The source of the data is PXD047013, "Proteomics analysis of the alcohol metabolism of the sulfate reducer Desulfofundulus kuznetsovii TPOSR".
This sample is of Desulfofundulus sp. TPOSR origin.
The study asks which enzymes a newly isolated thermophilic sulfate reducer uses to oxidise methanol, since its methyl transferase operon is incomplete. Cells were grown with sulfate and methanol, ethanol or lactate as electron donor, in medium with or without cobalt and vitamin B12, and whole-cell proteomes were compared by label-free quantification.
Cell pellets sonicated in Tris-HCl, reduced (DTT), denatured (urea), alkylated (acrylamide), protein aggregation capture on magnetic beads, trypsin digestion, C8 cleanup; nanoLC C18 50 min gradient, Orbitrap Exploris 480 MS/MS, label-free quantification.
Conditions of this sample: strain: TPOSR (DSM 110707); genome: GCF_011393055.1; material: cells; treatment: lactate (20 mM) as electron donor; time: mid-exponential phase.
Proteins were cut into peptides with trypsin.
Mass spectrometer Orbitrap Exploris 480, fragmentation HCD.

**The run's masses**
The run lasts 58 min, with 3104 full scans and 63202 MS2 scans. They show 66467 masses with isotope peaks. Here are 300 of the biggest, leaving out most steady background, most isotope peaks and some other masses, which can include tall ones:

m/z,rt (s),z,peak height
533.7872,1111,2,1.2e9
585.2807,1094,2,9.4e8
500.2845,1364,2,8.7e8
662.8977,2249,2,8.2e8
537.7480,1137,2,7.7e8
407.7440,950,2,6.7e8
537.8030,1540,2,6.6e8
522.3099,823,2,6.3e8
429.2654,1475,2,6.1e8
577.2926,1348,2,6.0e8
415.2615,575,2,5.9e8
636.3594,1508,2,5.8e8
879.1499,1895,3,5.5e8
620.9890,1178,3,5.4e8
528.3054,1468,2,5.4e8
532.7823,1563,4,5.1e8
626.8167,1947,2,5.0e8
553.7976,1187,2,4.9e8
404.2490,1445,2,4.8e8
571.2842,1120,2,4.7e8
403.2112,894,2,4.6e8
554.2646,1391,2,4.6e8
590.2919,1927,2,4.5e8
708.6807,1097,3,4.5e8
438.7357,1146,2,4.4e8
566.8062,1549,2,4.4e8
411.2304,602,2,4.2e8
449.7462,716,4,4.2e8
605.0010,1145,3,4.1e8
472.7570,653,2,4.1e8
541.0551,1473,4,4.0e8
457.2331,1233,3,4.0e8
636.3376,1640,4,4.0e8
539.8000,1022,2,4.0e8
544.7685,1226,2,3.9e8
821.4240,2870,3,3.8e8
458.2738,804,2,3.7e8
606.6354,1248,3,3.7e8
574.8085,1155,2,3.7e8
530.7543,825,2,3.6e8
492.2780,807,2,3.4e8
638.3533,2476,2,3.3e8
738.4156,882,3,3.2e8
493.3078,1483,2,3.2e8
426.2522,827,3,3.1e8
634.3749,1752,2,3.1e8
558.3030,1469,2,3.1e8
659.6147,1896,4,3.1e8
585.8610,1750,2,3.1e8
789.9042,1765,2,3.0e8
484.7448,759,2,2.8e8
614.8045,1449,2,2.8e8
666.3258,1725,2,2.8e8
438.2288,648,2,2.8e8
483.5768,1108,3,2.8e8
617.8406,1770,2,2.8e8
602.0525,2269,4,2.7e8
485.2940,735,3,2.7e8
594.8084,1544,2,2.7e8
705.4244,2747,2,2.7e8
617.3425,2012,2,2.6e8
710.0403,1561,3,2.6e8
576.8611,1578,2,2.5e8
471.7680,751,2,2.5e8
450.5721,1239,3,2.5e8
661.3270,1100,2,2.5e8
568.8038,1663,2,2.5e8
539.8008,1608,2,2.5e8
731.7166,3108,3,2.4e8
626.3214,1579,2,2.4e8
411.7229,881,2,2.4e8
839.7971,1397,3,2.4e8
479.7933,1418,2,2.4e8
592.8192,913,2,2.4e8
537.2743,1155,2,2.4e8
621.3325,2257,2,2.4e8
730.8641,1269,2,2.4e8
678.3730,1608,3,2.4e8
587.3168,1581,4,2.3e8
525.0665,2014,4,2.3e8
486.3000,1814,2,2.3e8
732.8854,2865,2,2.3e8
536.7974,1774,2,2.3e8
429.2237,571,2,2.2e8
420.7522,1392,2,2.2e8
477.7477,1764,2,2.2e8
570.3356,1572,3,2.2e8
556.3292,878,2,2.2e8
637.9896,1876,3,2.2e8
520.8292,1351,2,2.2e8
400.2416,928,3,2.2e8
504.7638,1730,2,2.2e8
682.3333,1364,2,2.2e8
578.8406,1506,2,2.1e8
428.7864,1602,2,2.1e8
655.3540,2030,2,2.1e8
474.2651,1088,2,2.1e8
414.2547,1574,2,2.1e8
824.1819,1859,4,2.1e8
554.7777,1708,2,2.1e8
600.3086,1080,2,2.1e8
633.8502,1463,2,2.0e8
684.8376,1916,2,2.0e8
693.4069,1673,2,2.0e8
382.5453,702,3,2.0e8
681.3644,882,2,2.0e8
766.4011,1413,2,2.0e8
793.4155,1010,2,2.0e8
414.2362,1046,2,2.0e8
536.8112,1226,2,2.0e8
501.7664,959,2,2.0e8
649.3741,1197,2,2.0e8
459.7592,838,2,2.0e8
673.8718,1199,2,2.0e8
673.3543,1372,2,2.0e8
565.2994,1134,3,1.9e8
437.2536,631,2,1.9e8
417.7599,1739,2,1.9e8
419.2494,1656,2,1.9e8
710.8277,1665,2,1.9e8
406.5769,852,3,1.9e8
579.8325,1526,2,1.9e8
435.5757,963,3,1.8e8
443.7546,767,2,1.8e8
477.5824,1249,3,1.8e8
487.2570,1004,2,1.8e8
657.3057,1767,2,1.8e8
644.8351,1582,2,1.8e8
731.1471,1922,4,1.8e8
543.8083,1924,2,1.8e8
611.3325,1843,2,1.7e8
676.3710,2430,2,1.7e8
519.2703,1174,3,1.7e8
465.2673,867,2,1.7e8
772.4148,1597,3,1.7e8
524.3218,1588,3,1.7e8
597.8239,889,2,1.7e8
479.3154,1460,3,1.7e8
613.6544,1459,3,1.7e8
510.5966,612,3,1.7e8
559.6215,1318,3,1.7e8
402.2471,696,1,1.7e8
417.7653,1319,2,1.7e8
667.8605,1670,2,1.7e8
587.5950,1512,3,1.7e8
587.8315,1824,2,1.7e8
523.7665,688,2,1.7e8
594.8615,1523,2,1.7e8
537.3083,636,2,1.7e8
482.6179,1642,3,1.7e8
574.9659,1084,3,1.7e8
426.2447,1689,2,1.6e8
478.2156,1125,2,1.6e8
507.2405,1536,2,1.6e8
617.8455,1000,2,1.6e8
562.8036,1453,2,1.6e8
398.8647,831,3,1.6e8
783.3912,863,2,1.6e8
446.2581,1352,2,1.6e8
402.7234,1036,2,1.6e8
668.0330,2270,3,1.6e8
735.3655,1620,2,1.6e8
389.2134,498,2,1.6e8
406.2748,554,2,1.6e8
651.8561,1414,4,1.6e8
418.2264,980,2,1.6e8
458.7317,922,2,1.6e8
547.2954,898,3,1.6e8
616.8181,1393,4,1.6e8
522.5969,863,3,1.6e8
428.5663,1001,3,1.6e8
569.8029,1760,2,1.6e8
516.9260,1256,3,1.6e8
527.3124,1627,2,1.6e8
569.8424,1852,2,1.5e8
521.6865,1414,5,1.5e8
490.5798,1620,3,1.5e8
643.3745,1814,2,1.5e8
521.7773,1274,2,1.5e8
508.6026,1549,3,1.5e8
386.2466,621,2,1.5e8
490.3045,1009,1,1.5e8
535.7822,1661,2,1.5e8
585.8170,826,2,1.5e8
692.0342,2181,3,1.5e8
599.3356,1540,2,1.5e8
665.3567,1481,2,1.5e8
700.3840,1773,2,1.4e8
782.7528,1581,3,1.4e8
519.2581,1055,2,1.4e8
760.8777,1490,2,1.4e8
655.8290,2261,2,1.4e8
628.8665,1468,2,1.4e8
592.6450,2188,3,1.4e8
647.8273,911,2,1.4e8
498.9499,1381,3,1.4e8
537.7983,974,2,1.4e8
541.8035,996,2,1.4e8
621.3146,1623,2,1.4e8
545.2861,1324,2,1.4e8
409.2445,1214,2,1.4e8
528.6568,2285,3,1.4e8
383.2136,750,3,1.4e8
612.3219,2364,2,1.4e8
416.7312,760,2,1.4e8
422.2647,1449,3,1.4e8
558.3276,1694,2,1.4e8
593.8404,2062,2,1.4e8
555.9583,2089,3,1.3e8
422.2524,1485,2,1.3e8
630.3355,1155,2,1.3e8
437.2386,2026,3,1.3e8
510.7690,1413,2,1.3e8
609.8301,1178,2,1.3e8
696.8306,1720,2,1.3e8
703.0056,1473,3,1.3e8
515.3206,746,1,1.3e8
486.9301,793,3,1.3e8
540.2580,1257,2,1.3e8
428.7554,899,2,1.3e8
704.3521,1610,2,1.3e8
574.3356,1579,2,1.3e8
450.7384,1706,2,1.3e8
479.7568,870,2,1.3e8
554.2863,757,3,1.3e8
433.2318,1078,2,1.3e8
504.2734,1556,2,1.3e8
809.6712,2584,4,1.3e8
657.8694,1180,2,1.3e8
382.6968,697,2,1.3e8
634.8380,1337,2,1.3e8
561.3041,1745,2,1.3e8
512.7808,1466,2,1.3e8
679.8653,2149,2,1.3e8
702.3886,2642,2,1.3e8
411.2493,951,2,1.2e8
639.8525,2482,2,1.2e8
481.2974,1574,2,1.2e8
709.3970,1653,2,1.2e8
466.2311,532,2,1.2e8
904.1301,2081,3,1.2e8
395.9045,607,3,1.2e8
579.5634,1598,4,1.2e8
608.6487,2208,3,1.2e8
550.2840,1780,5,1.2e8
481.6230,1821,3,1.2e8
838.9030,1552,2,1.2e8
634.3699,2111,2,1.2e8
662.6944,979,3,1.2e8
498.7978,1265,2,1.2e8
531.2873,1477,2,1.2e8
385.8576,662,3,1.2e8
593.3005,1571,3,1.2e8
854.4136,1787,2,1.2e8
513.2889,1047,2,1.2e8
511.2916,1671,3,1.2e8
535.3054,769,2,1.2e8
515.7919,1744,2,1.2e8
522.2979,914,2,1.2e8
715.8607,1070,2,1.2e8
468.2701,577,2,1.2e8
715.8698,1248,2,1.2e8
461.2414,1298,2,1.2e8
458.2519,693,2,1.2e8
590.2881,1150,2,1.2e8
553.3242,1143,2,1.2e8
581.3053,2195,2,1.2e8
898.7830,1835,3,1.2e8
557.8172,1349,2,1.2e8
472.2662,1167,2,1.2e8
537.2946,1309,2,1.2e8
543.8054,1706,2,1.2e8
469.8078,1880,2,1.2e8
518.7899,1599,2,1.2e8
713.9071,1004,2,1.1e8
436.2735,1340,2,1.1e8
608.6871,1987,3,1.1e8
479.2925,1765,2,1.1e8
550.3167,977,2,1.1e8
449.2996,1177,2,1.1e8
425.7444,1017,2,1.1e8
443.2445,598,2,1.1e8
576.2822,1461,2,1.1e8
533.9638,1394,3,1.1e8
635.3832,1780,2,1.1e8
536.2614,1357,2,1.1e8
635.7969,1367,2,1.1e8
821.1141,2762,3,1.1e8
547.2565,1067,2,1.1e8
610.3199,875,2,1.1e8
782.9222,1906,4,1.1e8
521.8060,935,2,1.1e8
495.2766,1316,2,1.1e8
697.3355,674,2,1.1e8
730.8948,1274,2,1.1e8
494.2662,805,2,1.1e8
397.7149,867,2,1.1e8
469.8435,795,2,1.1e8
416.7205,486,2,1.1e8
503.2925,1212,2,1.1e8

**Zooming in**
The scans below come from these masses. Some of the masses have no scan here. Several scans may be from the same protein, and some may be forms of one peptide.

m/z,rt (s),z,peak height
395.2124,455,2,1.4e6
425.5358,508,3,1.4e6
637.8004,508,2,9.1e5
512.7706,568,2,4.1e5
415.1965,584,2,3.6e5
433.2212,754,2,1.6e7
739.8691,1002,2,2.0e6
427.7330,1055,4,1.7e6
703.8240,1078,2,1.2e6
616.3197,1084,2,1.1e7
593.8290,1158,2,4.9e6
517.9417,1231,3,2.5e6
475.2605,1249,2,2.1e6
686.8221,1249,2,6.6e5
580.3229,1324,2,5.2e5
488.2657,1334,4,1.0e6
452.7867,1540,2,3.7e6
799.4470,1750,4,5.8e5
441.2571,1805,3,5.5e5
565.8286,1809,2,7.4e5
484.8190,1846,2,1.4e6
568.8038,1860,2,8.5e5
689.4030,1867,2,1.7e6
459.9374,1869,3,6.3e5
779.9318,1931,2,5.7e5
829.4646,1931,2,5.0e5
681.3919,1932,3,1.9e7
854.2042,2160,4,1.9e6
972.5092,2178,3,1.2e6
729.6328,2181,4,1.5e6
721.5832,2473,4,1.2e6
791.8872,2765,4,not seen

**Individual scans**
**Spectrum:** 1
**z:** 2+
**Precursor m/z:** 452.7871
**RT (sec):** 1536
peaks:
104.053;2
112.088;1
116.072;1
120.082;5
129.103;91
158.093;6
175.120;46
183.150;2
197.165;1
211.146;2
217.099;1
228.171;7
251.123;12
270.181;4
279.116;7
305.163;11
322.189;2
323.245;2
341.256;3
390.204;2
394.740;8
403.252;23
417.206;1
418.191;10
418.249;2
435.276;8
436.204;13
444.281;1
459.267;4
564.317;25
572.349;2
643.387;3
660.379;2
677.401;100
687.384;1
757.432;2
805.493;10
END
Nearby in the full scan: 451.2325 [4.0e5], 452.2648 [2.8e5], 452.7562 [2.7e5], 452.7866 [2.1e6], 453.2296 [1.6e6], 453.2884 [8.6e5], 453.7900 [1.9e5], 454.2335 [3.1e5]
Peptide: VKLEFLR
Reliability: 95%
Fragment matches: 112.088 immonium R-NH3; 120.082 immonium F; 158.093 y1-NH3; 175.120 y1; 211.146 b2-NH3; 228.171 b2; 323.245 b3-H2O; 341.256 b3; 390.204 int LEF; 394.740 y6-NH3²⁺; 403.252 y6²⁺; 418.249 y3-NH3; 435.276 y3; 564.317 y4; 660.379 y5-NH3; 677.401 y5; 805.493 y6

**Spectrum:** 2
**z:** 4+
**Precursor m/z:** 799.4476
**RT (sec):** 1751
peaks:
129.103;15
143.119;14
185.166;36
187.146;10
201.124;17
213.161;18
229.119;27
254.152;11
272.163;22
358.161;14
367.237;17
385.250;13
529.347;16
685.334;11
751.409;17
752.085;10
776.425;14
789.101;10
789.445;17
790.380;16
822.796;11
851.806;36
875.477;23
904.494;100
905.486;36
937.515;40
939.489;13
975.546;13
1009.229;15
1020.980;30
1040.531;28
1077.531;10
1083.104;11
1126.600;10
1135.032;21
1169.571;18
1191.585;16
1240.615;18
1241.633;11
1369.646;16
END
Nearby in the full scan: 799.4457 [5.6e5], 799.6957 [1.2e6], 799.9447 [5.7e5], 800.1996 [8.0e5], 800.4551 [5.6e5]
Peptide: GITLVSASTLSPELREQLKAGGNKEAAAAVGR
Reliability: 90%
Fragment matches: 143.119 a2; 185.166 int LV-CO; 201.124 int LS; 213.161 int LV; 254.152 b3-H2O; 272.163 b3; 367.237 b4-H2O; 385.250 b4; 751.409 y22³⁺; 789.101 y23³⁺; 822.796 y24³⁺; 851.806 y25³⁺; 875.477 y26³⁺; 904.494 y27³⁺; 937.515 y28³⁺; 1083.104 y21²⁺; 1126.600 y22²⁺

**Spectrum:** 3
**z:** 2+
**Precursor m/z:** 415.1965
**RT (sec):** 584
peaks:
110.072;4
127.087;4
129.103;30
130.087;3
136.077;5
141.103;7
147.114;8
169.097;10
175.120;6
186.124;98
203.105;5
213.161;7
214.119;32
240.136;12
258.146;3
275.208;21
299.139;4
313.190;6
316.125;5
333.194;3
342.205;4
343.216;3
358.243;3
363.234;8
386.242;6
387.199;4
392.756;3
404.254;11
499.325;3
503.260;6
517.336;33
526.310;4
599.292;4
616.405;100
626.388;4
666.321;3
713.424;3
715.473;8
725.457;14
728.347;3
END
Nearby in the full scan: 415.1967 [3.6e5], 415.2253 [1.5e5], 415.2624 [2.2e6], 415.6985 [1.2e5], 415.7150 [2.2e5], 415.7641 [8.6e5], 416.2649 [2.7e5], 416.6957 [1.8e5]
Peptide: no peptide assigned

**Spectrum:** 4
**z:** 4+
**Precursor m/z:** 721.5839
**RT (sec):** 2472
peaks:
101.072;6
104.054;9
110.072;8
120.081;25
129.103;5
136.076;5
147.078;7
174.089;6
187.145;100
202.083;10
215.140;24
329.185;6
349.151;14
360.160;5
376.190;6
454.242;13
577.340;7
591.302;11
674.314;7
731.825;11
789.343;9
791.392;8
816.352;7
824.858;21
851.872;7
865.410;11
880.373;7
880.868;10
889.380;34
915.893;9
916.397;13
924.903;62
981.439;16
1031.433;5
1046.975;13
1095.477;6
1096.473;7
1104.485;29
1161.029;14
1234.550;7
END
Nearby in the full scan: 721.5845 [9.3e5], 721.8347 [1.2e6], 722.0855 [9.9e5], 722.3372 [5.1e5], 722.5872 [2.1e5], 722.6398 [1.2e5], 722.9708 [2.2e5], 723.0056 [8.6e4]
Peptide: TINSFLDMLAEADDREQNGGDHHGLQ
Reliability: 99%
Fragment matches: 101.072 immonium Q; 104.054 immonium M; 110.072 immonium H; 120.081 immonium F; 147.078 y1; 174.089 int NS-CO; 187.145 a2; 202.083 int NS; 215.140 b2; 329.185 b3; 349.151 int NSF; 360.160 int LDM; 376.190 int FLD; 454.242 y4; 591.302 y5; 674.314 y12²⁺; 731.825 y13²⁺; 789.343 y14²⁺; 791.392 b7; 816.352 y15-NH3²⁺; 824.858 y15²⁺; 880.373 y16-H2O²⁺; 880.868 y16-NH3²⁺; 889.380 y16²⁺; 915.893 y17-H2O²⁺; 916.397 y9-H2O; 924.903 y17²⁺; 981.439 y18²⁺; 1046.975 y19²⁺; 1095.477 y20-H2O²⁺; 1104.485 y20²⁺; 1161.029 y21²⁺; 1234.550 y22²⁺

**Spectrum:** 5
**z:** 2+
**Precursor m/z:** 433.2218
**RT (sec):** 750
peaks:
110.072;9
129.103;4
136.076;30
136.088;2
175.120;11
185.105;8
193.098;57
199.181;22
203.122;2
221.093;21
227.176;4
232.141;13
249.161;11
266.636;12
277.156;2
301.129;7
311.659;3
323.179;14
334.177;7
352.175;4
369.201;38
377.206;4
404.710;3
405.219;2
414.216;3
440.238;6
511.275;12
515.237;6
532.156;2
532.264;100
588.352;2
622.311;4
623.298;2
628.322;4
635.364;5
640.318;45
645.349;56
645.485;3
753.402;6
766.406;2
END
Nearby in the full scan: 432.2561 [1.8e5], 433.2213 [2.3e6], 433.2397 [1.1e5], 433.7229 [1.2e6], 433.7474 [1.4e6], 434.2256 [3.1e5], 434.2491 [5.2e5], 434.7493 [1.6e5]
Peptide: GYIYHGR
Reliability: 90%
Other possibilities: GYLYHGR (confidence 10%)
The I/L forms fit the peaks equally well.
Fragment matches under the best match: 110.072 immonium H; 136.076 immonium Y; 175.120 y1; 193.098 a2; 221.093 b2; 232.141 y2; 249.161 int YI-CO; 266.636 y4²⁺; 277.156 int YI; 301.129 int YH; 323.179 y5²⁺; 334.177 b3; 352.175 y3-NH3; 369.201 y3; 404.710 y6²⁺; 414.216 int IYH; 515.237 y4-NH3; 532.264 y4; 628.322 y5-NH3; 645.349 y5

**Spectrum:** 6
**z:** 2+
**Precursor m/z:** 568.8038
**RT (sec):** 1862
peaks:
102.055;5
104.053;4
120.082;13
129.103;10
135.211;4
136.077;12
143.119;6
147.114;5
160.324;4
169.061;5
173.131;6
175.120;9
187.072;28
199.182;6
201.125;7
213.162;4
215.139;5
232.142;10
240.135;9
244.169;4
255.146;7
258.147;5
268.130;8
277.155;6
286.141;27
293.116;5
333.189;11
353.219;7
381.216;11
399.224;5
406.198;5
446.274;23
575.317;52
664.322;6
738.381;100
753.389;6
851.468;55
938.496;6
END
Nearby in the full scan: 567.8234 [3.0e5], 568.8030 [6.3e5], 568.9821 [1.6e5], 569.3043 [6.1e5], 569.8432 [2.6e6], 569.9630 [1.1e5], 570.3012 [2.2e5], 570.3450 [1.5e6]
Peptide: no reliable match

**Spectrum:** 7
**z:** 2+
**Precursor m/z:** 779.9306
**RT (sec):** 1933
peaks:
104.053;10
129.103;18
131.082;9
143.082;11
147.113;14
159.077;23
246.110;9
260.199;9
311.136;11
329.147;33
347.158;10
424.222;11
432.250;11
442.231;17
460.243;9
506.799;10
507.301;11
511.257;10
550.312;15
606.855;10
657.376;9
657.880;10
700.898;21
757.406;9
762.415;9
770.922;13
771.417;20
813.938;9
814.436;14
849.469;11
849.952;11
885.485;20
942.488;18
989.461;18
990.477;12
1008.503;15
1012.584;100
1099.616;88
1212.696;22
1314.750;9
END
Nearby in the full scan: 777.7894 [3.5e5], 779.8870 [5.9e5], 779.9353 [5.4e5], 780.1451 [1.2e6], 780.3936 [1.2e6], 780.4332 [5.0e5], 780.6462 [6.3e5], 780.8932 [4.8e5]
Peptide: SASTLSPELREQLK
Reliability: 99%
Fragment matches: 129.103 y1-H2O; 131.082 a2; 147.113 y1; 159.077 b2; 246.110 b3; 260.199 y2; 329.147 b4-H2O; 347.158 b4; 432.250 a5; 442.231 b5-H2O; 460.243 b5; 506.799 y8²⁺; 507.301 y8²⁺ M+1; 550.312 y9²⁺; 606.855 y10²⁺; 657.376 y11²⁺; 657.880 y11²⁺ M+1; 700.898 y12²⁺; 770.922 precursor-H2O²⁺; 771.417 precursor-NH3²⁺; 1012.584 y8; 1099.616 y9; 1212.696 y10

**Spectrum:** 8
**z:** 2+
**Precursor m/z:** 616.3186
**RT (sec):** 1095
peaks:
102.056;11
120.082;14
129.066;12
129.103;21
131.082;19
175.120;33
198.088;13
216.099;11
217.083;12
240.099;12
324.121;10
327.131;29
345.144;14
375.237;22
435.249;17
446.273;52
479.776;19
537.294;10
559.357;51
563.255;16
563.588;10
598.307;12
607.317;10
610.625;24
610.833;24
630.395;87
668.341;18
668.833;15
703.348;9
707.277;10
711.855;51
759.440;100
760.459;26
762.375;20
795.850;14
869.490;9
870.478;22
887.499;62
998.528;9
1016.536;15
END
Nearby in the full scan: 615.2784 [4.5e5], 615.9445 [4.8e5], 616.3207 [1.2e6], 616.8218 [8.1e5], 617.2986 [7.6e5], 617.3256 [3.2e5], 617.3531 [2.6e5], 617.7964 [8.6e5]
Peptide: AGSEQEALATVR
Reliability: 99%
Fragment matches: 102.056 immonium E; 129.066 b2; 175.120 y1; 198.088 b3-H2O; 216.099 b3; 217.083 int SE; 327.131 b4-H2O; 345.144 b4; 375.237 y3; 435.249 y8-H2O²⁺; 446.273 y4; 559.357 y5; 607.317 precursor-H2O²⁺; 630.395 y6; 759.440 y7; 869.490 y8-H2O; 870.478 y8-NH3; 887.499 y8; 998.528 y9-H2O; 1016.536 y9

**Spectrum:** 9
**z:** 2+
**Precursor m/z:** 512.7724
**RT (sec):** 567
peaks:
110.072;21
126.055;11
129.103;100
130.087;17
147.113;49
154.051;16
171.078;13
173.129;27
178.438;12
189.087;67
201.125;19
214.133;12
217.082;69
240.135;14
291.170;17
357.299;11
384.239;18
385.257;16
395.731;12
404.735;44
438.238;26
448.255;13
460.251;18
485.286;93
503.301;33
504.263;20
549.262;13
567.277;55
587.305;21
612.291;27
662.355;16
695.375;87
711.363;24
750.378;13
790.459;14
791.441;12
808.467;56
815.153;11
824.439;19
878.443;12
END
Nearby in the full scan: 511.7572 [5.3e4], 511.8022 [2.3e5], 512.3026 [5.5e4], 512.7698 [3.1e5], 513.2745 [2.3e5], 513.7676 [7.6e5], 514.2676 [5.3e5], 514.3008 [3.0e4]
Peptide: SEIKEYQK
Reliability: 99%
Fragment matches: 129.103 y1-H2O; 130.087 y1-NH3; 147.113 y1; 189.087 a2; 217.082 b2; 395.731 y6-H2O²⁺; 404.735 y6²⁺; 438.238 y3; 460.251 y7-H2O²⁺; 504.263 precursor-NH3²⁺; 549.262 y4-H2O; 567.277 y4; 587.305 b5; 695.375 y5; 750.378 b6; 790.459 y6-H2O; 791.441 y6-NH3; 808.467 y6

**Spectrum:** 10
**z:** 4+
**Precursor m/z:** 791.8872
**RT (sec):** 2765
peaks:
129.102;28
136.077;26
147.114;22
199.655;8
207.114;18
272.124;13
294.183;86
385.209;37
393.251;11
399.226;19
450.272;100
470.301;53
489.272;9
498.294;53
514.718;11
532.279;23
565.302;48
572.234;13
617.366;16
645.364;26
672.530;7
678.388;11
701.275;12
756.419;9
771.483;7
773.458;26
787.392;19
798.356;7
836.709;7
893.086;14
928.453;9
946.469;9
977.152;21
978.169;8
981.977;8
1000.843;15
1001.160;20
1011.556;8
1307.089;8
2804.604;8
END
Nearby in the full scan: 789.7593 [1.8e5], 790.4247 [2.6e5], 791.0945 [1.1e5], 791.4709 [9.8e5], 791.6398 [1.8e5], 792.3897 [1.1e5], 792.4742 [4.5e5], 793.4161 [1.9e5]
Peptide: none found

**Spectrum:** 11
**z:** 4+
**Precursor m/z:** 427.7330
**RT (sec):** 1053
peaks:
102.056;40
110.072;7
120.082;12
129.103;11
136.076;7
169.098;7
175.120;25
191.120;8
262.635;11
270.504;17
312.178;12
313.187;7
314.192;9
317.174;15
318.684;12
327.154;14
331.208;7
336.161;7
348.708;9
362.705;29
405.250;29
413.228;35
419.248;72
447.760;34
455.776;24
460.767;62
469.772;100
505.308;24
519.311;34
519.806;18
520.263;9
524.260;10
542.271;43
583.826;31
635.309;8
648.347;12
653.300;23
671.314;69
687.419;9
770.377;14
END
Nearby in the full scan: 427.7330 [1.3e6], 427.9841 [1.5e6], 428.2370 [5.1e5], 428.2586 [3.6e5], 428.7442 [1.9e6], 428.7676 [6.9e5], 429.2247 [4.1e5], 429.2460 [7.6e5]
Peptide: RRPAGWLTVEETHR
Reliability: 99%
Fragment matches: 102.056 immonium E; 110.072 immonium H; 169.098 int PA; 175.120 y1; 262.635 y4-H2O²⁺; 312.178 y2; 327.154 y5-H2O²⁺; 336.161 y5²⁺; 362.705 b6²⁺; 413.228 y3; 419.248 b7²⁺; 460.767 b8-H2O²⁺; 469.772 b8²⁺; 519.311 b9²⁺; 524.260 y4-H2O; 542.271 y4; 583.826 b10²⁺; 648.347 b11²⁺; 653.300 y5-H2O; 671.314 y5; 770.377 y6

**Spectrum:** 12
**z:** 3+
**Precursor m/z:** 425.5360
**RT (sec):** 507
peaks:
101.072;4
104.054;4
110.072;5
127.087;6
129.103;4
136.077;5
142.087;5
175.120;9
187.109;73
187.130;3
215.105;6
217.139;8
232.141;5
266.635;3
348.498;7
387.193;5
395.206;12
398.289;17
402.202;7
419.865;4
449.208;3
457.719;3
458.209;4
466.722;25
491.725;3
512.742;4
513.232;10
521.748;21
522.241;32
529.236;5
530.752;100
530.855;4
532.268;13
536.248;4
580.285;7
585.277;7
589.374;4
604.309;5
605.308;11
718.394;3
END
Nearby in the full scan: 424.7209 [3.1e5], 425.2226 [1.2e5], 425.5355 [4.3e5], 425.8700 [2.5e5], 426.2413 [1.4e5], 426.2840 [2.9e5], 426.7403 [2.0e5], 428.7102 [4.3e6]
Peptide: DVQERDHYGR
Reliability: 99%
Fragment matches: 101.072 immonium Q; 110.072 immonium H; 136.077 immonium Y; 175.120 y1; 187.109 a2; 215.105 b2; 232.141 y2; 266.635 y4²⁺; 387.193 y9³⁺; 395.206 y3; 402.202 y6²⁺; 419.865 precursor-NH3³⁺; 457.719 y7-H2O²⁺; 458.209 y7-NH3²⁺; 466.722 y7²⁺; 513.232 b8-H2O²⁺; 521.748 y8-H2O²⁺; 522.241 b8²⁺; 530.752 y8²⁺; 532.268 y4; 580.285 y9²⁺

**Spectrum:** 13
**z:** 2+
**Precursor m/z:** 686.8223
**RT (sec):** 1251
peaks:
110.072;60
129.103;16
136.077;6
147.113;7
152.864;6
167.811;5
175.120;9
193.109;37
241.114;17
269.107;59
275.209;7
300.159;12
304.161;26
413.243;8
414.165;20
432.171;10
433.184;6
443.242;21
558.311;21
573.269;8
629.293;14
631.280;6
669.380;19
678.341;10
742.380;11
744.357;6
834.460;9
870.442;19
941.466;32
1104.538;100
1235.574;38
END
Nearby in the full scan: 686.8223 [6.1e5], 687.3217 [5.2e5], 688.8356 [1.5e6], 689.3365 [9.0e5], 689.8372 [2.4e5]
Peptide: HMYAQIID[Dehydrated]DER
Reliability: 45%
Other possibilities: HMYAQIIDD[Dehydrated]ER (confidence 45%)
These differ only in where the modification sits.
Fragment matches under the best match: 110.072 immonium H; 136.077 immonium Y; 175.120 y1; 241.114 a2; 269.107 b2; 304.161 y2; 414.165 b3-H2O; 432.171 b3; 629.293 y5; 631.280 b5; 742.380 y6; 744.357 b6; 870.442 y7; 941.466 y8; 1104.538 y9; 1235.574 y10

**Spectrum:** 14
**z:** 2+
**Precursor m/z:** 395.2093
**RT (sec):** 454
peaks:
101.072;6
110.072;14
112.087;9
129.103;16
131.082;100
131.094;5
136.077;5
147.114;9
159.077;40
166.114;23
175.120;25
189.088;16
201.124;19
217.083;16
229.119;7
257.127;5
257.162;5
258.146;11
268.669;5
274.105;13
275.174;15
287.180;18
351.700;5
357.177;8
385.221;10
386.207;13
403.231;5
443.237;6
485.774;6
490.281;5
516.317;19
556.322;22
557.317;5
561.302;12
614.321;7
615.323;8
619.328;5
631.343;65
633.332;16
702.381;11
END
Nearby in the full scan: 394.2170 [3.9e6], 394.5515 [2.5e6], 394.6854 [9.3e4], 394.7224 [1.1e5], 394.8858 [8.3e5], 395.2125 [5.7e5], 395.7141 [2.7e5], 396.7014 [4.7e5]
Peptide: SADLQQK
Reliability: 99%
Fragment matches: 101.072 immonium Q; 129.103 y1-H2O; 131.082 a2; 147.114 y1; 159.077 b2; 201.124 int DL-CO; 229.119 int DL; 257.127 int QQ; 257.162 y2-H2O; 258.146 y2-NH3; 274.105 b3; 275.174 y2; 357.177 int DLQ; 385.221 y3-H2O; 386.207 precursor-H2O²⁺; 403.231 y3; 516.317 y4; 614.321 y5-NH3; 631.343 y5; 702.381 y6

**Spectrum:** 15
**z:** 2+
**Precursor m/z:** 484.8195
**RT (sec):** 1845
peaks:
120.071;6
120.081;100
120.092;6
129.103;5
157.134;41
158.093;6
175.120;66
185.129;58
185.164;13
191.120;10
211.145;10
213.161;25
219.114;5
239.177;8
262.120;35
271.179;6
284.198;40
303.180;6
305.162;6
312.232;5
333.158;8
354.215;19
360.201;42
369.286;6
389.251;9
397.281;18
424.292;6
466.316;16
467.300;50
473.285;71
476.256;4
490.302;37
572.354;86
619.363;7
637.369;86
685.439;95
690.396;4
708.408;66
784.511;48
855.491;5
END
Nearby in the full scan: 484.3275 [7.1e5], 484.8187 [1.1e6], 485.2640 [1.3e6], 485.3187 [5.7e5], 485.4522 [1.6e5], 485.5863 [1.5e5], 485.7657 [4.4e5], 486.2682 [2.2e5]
Peptide: ALVLVLGGAR
Reliability: 99%
Fragment matches: 157.134 a2; 158.093 y1-NH3; 175.120 y1; 185.129 b2; 185.164 int LV-CO; 213.161 int LV; 284.198 b3; 303.180 y3; 312.232 int VLV; 360.201 y4; 369.286 a4; 397.281 b4; 473.285 y5; 572.354 y6; 685.439 y7; 784.511 y8

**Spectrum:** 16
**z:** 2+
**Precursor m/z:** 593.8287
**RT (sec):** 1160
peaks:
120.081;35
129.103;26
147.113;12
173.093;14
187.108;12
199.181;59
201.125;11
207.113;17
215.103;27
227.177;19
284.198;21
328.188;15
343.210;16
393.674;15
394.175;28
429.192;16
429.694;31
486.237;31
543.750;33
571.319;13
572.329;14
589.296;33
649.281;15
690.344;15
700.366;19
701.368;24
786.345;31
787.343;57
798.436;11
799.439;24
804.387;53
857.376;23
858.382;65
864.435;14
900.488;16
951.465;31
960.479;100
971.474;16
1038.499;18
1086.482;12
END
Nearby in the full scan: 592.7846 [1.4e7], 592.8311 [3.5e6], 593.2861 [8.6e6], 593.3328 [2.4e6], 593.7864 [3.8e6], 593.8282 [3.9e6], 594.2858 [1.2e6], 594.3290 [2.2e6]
Peptide: none found

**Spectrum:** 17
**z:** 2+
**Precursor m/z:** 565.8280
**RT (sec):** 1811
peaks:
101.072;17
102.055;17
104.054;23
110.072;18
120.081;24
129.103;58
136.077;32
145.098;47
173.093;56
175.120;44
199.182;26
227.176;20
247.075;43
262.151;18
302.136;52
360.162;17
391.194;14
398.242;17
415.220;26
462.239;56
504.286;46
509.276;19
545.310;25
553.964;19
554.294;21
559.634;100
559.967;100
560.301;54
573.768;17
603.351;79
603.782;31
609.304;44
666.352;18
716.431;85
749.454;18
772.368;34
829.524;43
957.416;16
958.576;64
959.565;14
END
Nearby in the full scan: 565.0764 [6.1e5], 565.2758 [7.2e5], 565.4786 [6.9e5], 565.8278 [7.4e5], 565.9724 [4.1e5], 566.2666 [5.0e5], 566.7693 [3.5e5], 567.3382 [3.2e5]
Peptide: TAELLVLESR
Reliability: 99%
Fragment matches: 102.055 immonium E; 145.098 a2; 173.093 b2; 175.120 y1; 262.151 y2; 302.136 b3; 391.194 y3; 415.220 b4; 504.286 y4; 603.351 y5; 716.431 y6; 829.524 y7; 958.576 y8

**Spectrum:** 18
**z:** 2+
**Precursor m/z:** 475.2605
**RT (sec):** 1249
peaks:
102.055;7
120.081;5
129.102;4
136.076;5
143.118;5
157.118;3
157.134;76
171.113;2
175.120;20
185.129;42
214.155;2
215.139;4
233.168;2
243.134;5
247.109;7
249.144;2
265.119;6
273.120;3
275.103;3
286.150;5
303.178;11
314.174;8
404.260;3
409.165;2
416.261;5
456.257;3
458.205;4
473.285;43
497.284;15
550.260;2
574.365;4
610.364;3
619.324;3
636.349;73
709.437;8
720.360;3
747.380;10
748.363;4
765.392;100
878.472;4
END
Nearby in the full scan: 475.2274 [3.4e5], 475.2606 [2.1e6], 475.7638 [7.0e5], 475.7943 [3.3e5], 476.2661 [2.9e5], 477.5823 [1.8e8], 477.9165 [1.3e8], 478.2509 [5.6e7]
Peptide: ALEYGLQR
Reliability: 99%
Fragment matches: 102.055 immonium E; 136.076 immonium Y; 143.118 int GL-CO; 157.134 a2; 171.113 int GL; 175.120 y1; 185.129 b2; 215.139 int LE-CO; 243.134 int LE; 286.150 y2-NH3; 303.178 y2; 314.174 b3; 416.261 y3; 456.257 y4-NH3; 473.285 y4; 619.324 y5-NH3; 636.349 y5; 747.380 y6-H2O; 748.363 y6-NH3; 765.392 y6; 878.472 y7

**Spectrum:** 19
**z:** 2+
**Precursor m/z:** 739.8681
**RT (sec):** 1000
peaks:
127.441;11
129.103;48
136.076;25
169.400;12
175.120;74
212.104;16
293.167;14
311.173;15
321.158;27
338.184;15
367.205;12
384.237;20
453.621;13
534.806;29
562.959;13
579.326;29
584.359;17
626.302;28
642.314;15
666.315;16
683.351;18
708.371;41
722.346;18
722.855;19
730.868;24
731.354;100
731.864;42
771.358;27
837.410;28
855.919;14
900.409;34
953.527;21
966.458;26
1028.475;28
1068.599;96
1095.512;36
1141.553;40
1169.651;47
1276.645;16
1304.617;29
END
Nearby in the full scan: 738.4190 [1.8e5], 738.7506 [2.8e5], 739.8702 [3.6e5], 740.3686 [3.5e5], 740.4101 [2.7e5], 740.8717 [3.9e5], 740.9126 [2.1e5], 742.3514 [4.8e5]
Peptide: LNREEEEQLYR
Reliability: 99%
Fragment matches: 136.076 immonium Y; 175.120 y1; 321.158 y2-NH3; 338.184 y2; 367.205 b3-NH3; 384.237 b3; 579.326 y4; 626.302 y9²⁺; 642.314 b5; 708.371 y5; 730.868 precursor-H2O²⁺; 731.354 precursor-NH3²⁺; 771.358 b6; 837.410 y6; 900.409 b7; 966.458 y7; 1028.475 b8; 1095.512 y8; 1141.553 b9; 1304.617 b10

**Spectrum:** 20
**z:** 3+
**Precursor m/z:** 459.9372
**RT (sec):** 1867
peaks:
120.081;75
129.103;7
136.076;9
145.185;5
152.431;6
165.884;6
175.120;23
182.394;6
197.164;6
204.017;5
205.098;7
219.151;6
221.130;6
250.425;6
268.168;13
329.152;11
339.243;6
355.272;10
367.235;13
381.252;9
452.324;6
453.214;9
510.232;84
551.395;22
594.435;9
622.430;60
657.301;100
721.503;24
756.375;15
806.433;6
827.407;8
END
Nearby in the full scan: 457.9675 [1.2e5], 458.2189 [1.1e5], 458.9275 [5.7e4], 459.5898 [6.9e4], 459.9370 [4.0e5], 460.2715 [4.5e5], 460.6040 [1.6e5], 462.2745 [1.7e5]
Peptide: KILPVAVFGYDR
Reliability: 99%
Fragment matches: 120.081 immonium F; 136.076 immonium Y; 175.120 y1; 205.098 int FG; 268.168 int PVA; 329.152 y5²⁺; 355.272 b3; 367.235 int PVAV; 381.252 int LPVA; 452.324 b4; 453.214 y3; 510.232 y4; 551.395 b5; 594.435 a6; 622.430 b6; 657.301 y5; 721.503 b7; 756.375 y6; 827.407 y7

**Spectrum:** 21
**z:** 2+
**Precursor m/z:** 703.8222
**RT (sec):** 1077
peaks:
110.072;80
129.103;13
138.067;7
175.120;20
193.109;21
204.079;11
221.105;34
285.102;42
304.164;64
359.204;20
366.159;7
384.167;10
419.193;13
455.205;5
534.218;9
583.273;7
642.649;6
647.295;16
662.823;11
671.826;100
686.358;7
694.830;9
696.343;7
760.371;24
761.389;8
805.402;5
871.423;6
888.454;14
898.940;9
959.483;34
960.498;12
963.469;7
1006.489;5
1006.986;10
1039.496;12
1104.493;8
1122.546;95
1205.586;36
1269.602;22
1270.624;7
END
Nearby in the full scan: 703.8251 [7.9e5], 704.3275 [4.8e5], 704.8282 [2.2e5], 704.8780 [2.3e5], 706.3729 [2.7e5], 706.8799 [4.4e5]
Peptide: HM[Oxidation]YAQIIDDER
Reliability: 90%
Fragment matches: 110.072 immonium H; 175.120 y1; 221.105 b2-CH4SO; 285.102 b2; 304.164 y2; 384.167 b3-CH4SO; 419.193 y3; 455.205 b4-CH4SO; 534.218 y4; 647.295 y5; 671.826 precursor-CH4SO²⁺; 694.830 precursor-H2O²⁺; 871.423 y7-NH3; 888.454 y7; 959.483 y8; 1039.496 b9-CH4SO; 1122.546 y9; 1205.586 y10-CH4SO; 1269.602 y10

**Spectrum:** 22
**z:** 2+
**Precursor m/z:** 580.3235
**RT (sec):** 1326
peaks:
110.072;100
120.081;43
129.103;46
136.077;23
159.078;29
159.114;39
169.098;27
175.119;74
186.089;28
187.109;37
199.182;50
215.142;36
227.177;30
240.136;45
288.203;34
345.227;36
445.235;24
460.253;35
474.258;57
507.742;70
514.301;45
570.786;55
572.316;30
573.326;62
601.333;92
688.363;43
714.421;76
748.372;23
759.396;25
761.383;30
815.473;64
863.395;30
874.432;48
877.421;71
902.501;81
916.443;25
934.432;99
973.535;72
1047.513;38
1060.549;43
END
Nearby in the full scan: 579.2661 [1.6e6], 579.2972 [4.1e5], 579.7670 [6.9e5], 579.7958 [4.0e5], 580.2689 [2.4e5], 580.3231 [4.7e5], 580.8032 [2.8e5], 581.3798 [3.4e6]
Peptide: VSASTLSPELR
Reliability: 99%
Fragment matches: 159.114 a2; 169.098 b2-H2O; 175.119 y1; 187.109 b2; 240.136 b3-H2O; 288.203 y2; 514.301 y4; 601.333 y5; 714.421 y6; 815.473 y7; 902.501 y8; 973.535 y9

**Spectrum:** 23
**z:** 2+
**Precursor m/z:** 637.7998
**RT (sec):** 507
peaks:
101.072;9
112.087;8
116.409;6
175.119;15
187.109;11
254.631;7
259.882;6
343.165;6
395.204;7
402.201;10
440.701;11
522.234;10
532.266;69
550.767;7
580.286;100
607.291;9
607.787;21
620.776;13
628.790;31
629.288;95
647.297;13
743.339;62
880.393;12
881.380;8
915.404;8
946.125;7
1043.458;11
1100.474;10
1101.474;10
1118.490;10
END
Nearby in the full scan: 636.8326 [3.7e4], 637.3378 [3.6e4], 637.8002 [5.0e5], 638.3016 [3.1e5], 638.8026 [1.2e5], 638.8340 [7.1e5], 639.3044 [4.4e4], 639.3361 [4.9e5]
Same neutral mass as scan 12, in a different charge state and at about the same time. Recurring here: scan 12's b8²⁺, y1, y3, y4, y6²⁺ and y9²⁺.
Peptide: DVQERDHYGR
Reliability: 99%
Fragment matches: 101.072 immonium Q; 112.087 immonium R-NH3; 175.119 y1; 187.109 a2; 343.165 b3; 395.204 y3; 402.201 y6²⁺; 440.701 b7²⁺; 522.234 b8²⁺; 532.266 y4; 580.286 y9²⁺; 628.790 precursor-H2O²⁺; 629.288 precursor-NH3²⁺; 647.297 y5; 743.339 b6; 880.393 b7; 915.404 y7-NH3; 1043.458 b8; 1100.474 b9; 1101.474 b9 M+1

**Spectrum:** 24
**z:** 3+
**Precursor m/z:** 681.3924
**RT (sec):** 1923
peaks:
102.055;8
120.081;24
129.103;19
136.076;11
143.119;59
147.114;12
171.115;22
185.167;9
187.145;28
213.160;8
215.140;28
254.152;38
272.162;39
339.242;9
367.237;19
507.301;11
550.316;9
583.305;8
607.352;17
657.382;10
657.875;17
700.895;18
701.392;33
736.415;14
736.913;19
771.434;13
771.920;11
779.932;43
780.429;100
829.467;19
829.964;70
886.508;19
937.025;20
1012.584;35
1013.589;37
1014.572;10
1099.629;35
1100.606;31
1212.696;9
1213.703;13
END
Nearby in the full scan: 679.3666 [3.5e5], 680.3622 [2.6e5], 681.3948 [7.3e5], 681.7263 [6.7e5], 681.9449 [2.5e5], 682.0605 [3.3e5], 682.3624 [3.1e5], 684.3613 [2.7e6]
Compared with scan 7, this peptide measures about 483.31 Da heavier. The two peak together, so the shorter may have broken off the longer in the ion source. Recurring here: scan 7's y1, y8, y9, y9²⁺, y10, y11²⁺ and y12²⁺.
Peptide: GITLVSASTLSPELREQLK
Reliability: 99%
Fragment matches: 102.055 immonium E; 129.103 y1-H2O; 143.119 a2; 147.114 y1; 171.115 b2; 254.152 b3-H2O; 272.162 b3; 367.237 b4-H2O; 550.316 y9²⁺; 657.382 y11²⁺; 700.895 y12²⁺; 736.415 y13²⁺; 736.913 y13²⁺ M+1; 779.932 y14²⁺; 829.467 y15²⁺; 1012.584 y8; 1013.589 y8 M+1; 1099.629 y9; 1212.696 y10; 1213.703 y10 M+1

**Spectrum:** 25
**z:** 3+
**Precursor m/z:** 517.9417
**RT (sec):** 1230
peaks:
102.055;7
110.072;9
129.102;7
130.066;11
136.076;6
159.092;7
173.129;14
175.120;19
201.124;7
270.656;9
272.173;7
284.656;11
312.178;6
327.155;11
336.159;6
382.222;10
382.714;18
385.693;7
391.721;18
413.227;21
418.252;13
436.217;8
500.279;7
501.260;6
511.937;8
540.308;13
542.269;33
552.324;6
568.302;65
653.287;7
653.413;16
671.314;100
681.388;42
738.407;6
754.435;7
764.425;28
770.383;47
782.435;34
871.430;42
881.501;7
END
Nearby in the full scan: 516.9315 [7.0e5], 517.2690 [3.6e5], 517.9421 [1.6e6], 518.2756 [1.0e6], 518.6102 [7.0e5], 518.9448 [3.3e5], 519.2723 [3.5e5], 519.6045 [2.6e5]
Against scan 11, this peptide measures about 156.10 Da lighter. Recurring here: scan 11's y1, y2, y3, y4, y5, y5²⁺ and y6. Moved by the same mass, divided by the ion's charge: that scan's b6²⁺ to 284.656 (b5²⁺ here), b8²⁺ to 391.721 (b7²⁺ here).
Peptide: RPAGWLTVEETHR
Reliability: 99%
Fragment matches: 102.055 immonium E; 110.072 immonium H; 159.092 immonium W; 173.129 int TV-CO; 175.120 y1; 201.124 int TV; 284.656 b5²⁺; 312.178 y2; 327.155 y5-H2O²⁺; 336.159 y5²⁺; 382.222 b4; 382.714 b7-H2O²⁺; 385.693 y6²⁺; 391.721 b7²⁺; 413.227 y3; 436.217 y7²⁺; 511.937 precursor-H2O³⁺; 540.308 a5; 542.269 y4; 568.302 b5; 671.314 y5; 681.388 b6; 754.435 a7; 764.425 b7-H2O; 770.383 y6; 782.435 b7; 871.430 y7; 881.501 b8

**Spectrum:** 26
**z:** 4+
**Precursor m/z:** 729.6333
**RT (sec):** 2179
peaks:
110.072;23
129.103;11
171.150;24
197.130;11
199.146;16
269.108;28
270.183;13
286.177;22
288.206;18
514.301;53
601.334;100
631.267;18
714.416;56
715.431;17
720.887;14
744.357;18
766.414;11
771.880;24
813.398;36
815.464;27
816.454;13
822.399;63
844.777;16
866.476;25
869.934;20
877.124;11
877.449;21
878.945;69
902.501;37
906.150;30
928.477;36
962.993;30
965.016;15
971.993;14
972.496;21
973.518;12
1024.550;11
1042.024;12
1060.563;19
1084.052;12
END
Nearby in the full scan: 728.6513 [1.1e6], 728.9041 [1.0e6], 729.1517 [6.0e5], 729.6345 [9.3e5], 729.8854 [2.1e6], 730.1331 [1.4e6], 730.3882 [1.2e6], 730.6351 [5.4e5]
Relative to scan 22, the neutral mass is about 1755.87 Da heavier. Recurring here: scan 22's y2, y4, y5, y6, y7 and y8.
Peptide: HMYAQIIDDERGITLVSASTLSPELR
Reliability: 99%
Fragment matches: 110.072 immonium H; 269.108 b2; 288.206 y2; 514.301 y4; 601.334 y5; 631.267 b5; 714.416 y6; 744.357 b6; 771.880 b13²⁺; 813.398 b14-H2O²⁺; 815.464 y7; 822.399 b14²⁺; 869.934 b15-H2O²⁺; 878.945 b15²⁺; 902.501 y8; 928.477 b16²⁺; 962.993 b17-H2O²⁺; 971.993 b17²⁺; 972.496 b17²⁺ M+1; 1042.024 b19-H2O²⁺; 1060.563 y10

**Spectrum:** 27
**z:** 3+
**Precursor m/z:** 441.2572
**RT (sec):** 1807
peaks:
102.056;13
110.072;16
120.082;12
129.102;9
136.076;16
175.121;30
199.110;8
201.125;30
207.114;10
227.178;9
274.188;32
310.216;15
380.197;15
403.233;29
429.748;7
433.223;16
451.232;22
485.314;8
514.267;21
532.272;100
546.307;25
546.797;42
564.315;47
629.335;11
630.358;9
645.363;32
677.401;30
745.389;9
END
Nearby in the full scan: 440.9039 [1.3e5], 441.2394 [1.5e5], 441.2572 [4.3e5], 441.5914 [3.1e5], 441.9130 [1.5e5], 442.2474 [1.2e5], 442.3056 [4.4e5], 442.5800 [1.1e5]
Peptide: ELHALLLEEVR
Reliability: 99%
Fragment matches: 102.056 a1; 110.072 immonium H; 175.121 y1; 227.178 int LL; 274.188 y2; 380.197 b3; 403.233 y3; 433.223 b4-H2O; 451.232 b4; 514.267 y4-H2O; 532.272 y4; 546.307 b5-H2O; 564.315 b5; 645.363 y5; 677.401 b6

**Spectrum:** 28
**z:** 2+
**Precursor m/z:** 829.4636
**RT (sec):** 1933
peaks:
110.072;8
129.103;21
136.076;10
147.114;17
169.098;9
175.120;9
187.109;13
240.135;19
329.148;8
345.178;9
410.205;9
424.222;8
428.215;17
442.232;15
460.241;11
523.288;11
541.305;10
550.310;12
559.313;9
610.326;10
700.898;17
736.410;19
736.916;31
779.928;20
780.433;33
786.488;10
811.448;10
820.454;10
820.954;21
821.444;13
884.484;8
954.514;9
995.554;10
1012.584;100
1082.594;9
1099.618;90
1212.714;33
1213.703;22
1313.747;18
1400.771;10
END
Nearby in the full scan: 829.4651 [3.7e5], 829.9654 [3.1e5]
Relative to scan 7, this peptide measures about 99.07 Da heavier. The two peak together, so the shorter may have broken off the longer in the ion source. Recurring here: scan 7's y1, y8, y9, y9²⁺, y10 and y12²⁺. Shifted by that mass: scan 7's b3 to 345.178 (b4 here), b5 to 559.313 (b6 here).
Peptide: VSASTLSPELREQLK
Reliability: 99%
Fragment matches: 129.103 y1-H2O; 147.114 y1; 169.098 b2-H2O; 187.109 b2; 240.135 b3-H2O; 345.178 b4; 428.215 b5-H2O; 541.305 b6-H2O; 550.310 y9²⁺; 559.313 b6; 700.898 y12²⁺; 736.410 y13²⁺; 736.916 y13²⁺ M+1; 779.928 y14²⁺; 780.433 y14²⁺ M+1; 786.488 y6; 820.454 precursor-H2O²⁺; 820.954 precursor-NH3²⁺; 995.554 y8-NH3; 1012.584 y8; 1082.594 y9-NH3; 1099.618 y9; 1212.714 y10; 1313.747 y11; 1400.771 y12

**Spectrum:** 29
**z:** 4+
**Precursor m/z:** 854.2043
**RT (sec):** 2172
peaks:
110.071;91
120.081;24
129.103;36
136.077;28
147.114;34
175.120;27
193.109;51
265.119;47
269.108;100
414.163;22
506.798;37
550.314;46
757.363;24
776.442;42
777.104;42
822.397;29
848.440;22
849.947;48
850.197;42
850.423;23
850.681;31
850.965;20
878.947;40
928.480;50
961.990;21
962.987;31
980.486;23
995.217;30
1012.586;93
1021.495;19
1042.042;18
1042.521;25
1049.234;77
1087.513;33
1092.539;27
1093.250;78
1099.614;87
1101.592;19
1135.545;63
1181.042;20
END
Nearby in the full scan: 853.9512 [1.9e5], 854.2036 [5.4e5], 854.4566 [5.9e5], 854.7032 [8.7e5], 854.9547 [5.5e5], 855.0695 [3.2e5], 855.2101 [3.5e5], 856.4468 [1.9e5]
Compared with scan 26, this peptide measures about 498.28 Da heavier. Recurring here: that scan's b2, b14²⁺, b15²⁺ and b16²⁺. Shifted by that mass: scan 26's y4 to 1012.586 (y8 here), y5 to 1099.614 (y9 here).
Peptide: HMYAQIIDDERGITLVSASTLSPELREQLK
Reliability: 90%
Fragment matches: 110.071 immonium H; 129.103 y1-H2O; 136.077 immonium Y; 147.114 y1; 269.108 b2; 414.163 b3-H2O; 506.798 y8²⁺; 550.314 y9²⁺; 776.442 y21³⁺; 822.397 b14²⁺; 849.947 precursor-NH3⁴⁺; 850.197 precursor-NH3⁴⁺ M+1; 878.947 b15²⁺; 928.480 b16²⁺; 962.987 b17-H2O²⁺; 1012.586 y8; 1042.042 b19-H2O²⁺; 1042.521 b19-NH3²⁺; 1049.234 y28³⁺; 1087.513 b9; 1092.539 b20-H2O²⁺; 1099.614 y9

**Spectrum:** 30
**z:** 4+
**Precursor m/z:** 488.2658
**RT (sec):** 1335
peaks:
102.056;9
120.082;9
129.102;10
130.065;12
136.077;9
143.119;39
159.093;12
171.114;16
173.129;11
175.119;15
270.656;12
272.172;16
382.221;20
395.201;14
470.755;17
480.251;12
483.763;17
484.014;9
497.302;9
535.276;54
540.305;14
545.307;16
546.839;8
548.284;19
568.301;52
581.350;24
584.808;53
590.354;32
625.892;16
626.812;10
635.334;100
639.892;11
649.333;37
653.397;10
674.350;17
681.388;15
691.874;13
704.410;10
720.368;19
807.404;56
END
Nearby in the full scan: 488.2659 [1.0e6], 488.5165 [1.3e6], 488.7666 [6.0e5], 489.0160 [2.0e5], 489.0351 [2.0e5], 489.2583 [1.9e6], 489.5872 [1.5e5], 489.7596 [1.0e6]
Relative to scan 25, the neutral mass is about 398.23 Da heavier. Recurring here: that scan's b4, b5, b6 and y1. Moved by the same mass, divided by the ion's charge: scan 25's y5²⁺ to 535.276 (y8²⁺ here), y6²⁺ to 584.808 (y9²⁺ here), y7²⁺ to 635.334 (y10²⁺ here).
Peptide: RPAGWLTVEETHRLER
Reliability: 90%
Fragment matches: 102.056 immonium E; 159.093 immonium W; 175.119 y1; 382.221 b4; 470.755 y7²⁺; 483.763 precursor-H2O⁴⁺; 484.014 precursor-H2O⁴⁺ M+1; 535.276 y8²⁺; 540.305 a5; 568.301 b5; 584.808 y9²⁺; 635.334 y10²⁺; 681.388 b6; 691.874 y11²⁺

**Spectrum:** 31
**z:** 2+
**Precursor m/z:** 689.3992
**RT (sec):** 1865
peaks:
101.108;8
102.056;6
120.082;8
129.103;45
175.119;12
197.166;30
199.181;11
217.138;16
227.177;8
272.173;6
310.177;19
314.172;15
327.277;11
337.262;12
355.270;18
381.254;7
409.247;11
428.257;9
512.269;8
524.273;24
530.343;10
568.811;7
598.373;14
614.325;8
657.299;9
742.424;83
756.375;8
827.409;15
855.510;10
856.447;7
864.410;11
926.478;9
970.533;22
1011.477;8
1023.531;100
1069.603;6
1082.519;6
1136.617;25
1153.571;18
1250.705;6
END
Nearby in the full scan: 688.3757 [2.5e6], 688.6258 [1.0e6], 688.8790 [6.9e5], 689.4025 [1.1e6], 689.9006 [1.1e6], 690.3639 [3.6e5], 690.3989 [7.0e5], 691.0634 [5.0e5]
The same neutral mass as scan 20, in a different charge state and at about the same time. Recurring here: scan 20's b3, y1, y5, y6 and y7.
Peptide: KILPVAVFGYDR
Reliability: 99%
Fragment matches: 101.108 a1; 120.082 immonium F; 175.119 y1; 327.277 a3; 337.262 b3-H2O; 355.270 b3; 381.254 int LPVA; 512.269 y9²⁺; 568.811 y10²⁺; 657.299 y5; 756.375 y6; 827.409 y7; 926.478 y8; 1023.531 y9; 1136.617 y10

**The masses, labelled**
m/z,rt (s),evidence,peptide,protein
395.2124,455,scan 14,SADLQQK,a variant or close relative of Transposase (putative) YhgA-like domain-containing protein (A0A1M6FSP8)
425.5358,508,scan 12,DVQERDHYGR,Micrococcal nuclease (A0A1M6GQK2)
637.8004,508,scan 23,DVQERDHYGR,Micrococcal nuclease (A0A1M6GQK2)
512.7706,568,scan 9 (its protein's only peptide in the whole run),SEIKEYQK,Uncharacterized protein (A0A1M6LBD4) (rests on one peptide)
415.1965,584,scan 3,unlabelled,-
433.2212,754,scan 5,GYIYHGR,rplR
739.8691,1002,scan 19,LNREEEEQLYR,Transposase (putative) YhgA-like domain-containing protein (A0A1M6FSP8)
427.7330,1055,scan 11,RRPAGWLTVEETHR,Adenosylcobinamide kinase (A0A1M6B9N3)
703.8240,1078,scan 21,HM[Oxidation]YAQIIDDER,rplR
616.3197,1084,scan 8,AGSEQEALATVR,Flagellar biosynthesis protein FlhG (A0A1M6FVK3)
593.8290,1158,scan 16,unlabelled,-
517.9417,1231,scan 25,RPAGWLTVEETHR,Adenosylcobinamide kinase (A0A1M6B9N3)
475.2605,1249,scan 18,ALEYGLQR,Fic family protein (A0A1M6HL72)
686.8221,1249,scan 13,HMYAQIID[Dehydrated]DER (site uncertain),rplR
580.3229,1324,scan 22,VSASTLSPELR,rplR
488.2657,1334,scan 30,RPAGWLTVEETHRLER,Adenosylcobinamide kinase (A0A1M6B9N3)
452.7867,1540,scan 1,VKLEFLR,Transposase (putative) YhgA-like domain-containing protein (A0A1M6FSP8)
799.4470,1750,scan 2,GITLVSASTLSPELREQLKAGGNKEAAAAVGR,rplR
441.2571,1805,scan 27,ELHALLLEEVR,Fic family protein (A0A1M6HL72)
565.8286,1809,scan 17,TAELLVLESR,HepT-like domain-containing protein (A0A1M6HQP1)
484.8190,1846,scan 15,ALVLVLGGAR,Adenosylcobinamide kinase (A0A1M6B9N3)
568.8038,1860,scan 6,unlabelled,-
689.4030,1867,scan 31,KILPVAVFGYDR,Transposase (putative) YhgA-like domain-containing protein (A0A1M6FSP8)
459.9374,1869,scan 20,KILPVAVFGYDR,Transposase (putative) YhgA-like domain-containing protein (A0A1M6FSP8)
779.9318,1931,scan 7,SASTLSPELREQLK,rplR
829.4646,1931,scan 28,VSASTLSPELREQLK,rplR
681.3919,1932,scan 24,GITLVSASTLSPELREQLK,rplR
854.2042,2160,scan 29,HMYAQIIDDERGITLVSASTLSPELREQLK,rplR
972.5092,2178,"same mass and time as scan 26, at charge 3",HMYAQIIDDERGITLVSASTLSPELR,rplR
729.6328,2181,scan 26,HMYAQIIDDERGITLVSASTLSPELR,rplR
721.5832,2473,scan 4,TINSFLDMLAEADDREQNGGDHHGLQ,HepT-like domain-containing protein (A0A1M6HQP1)
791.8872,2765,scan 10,unlabelled,-

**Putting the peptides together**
- Scans 1, 14, 19, 20 and 31: 4 peptides of Transposase (putative) YhgA-like domain-containing protein (SAMN02745219_01536, A0A1M6FSP8, Desulfofundulus thermosubterraneus) or of its close relatives.
- Scans 2, 5, 7, 13, 21, 22, 24, 26, 28 and 29: 9 peptides of Large ribosomal subunit protein uL18 (rplR, A0A1M6G9C2, Desulfofundulus thermosubterraneus). These scans cover residues 39-81 and 101-107 of its 122 residues.
- Scans 4 and 17: 2 peptides of HepT-like domain-containing protein (SAMN02745219_02083, A0A1M6HQP1, Desulfofundulus thermosubterraneus). These scans cover residues 3-12 and 148-173 of its 173 residues.
- Scans 11, 15, 25 and 30: 4 peptides of Adenosylcobinamide kinase (SAMN02745219_00359, A0A1M6B9N3, Desulfofundulus thermosubterraneus). These scans cover residues 2-11 and 52-68 of its 188 residues.
- Scans 18 and 27: 2 peptides of Fic family protein (SAMN02745219_02034, A0A1M6HL72, Desulfofundulus thermosubterraneus). These scans cover residues 120-127 and 140-150 of its 393 residues.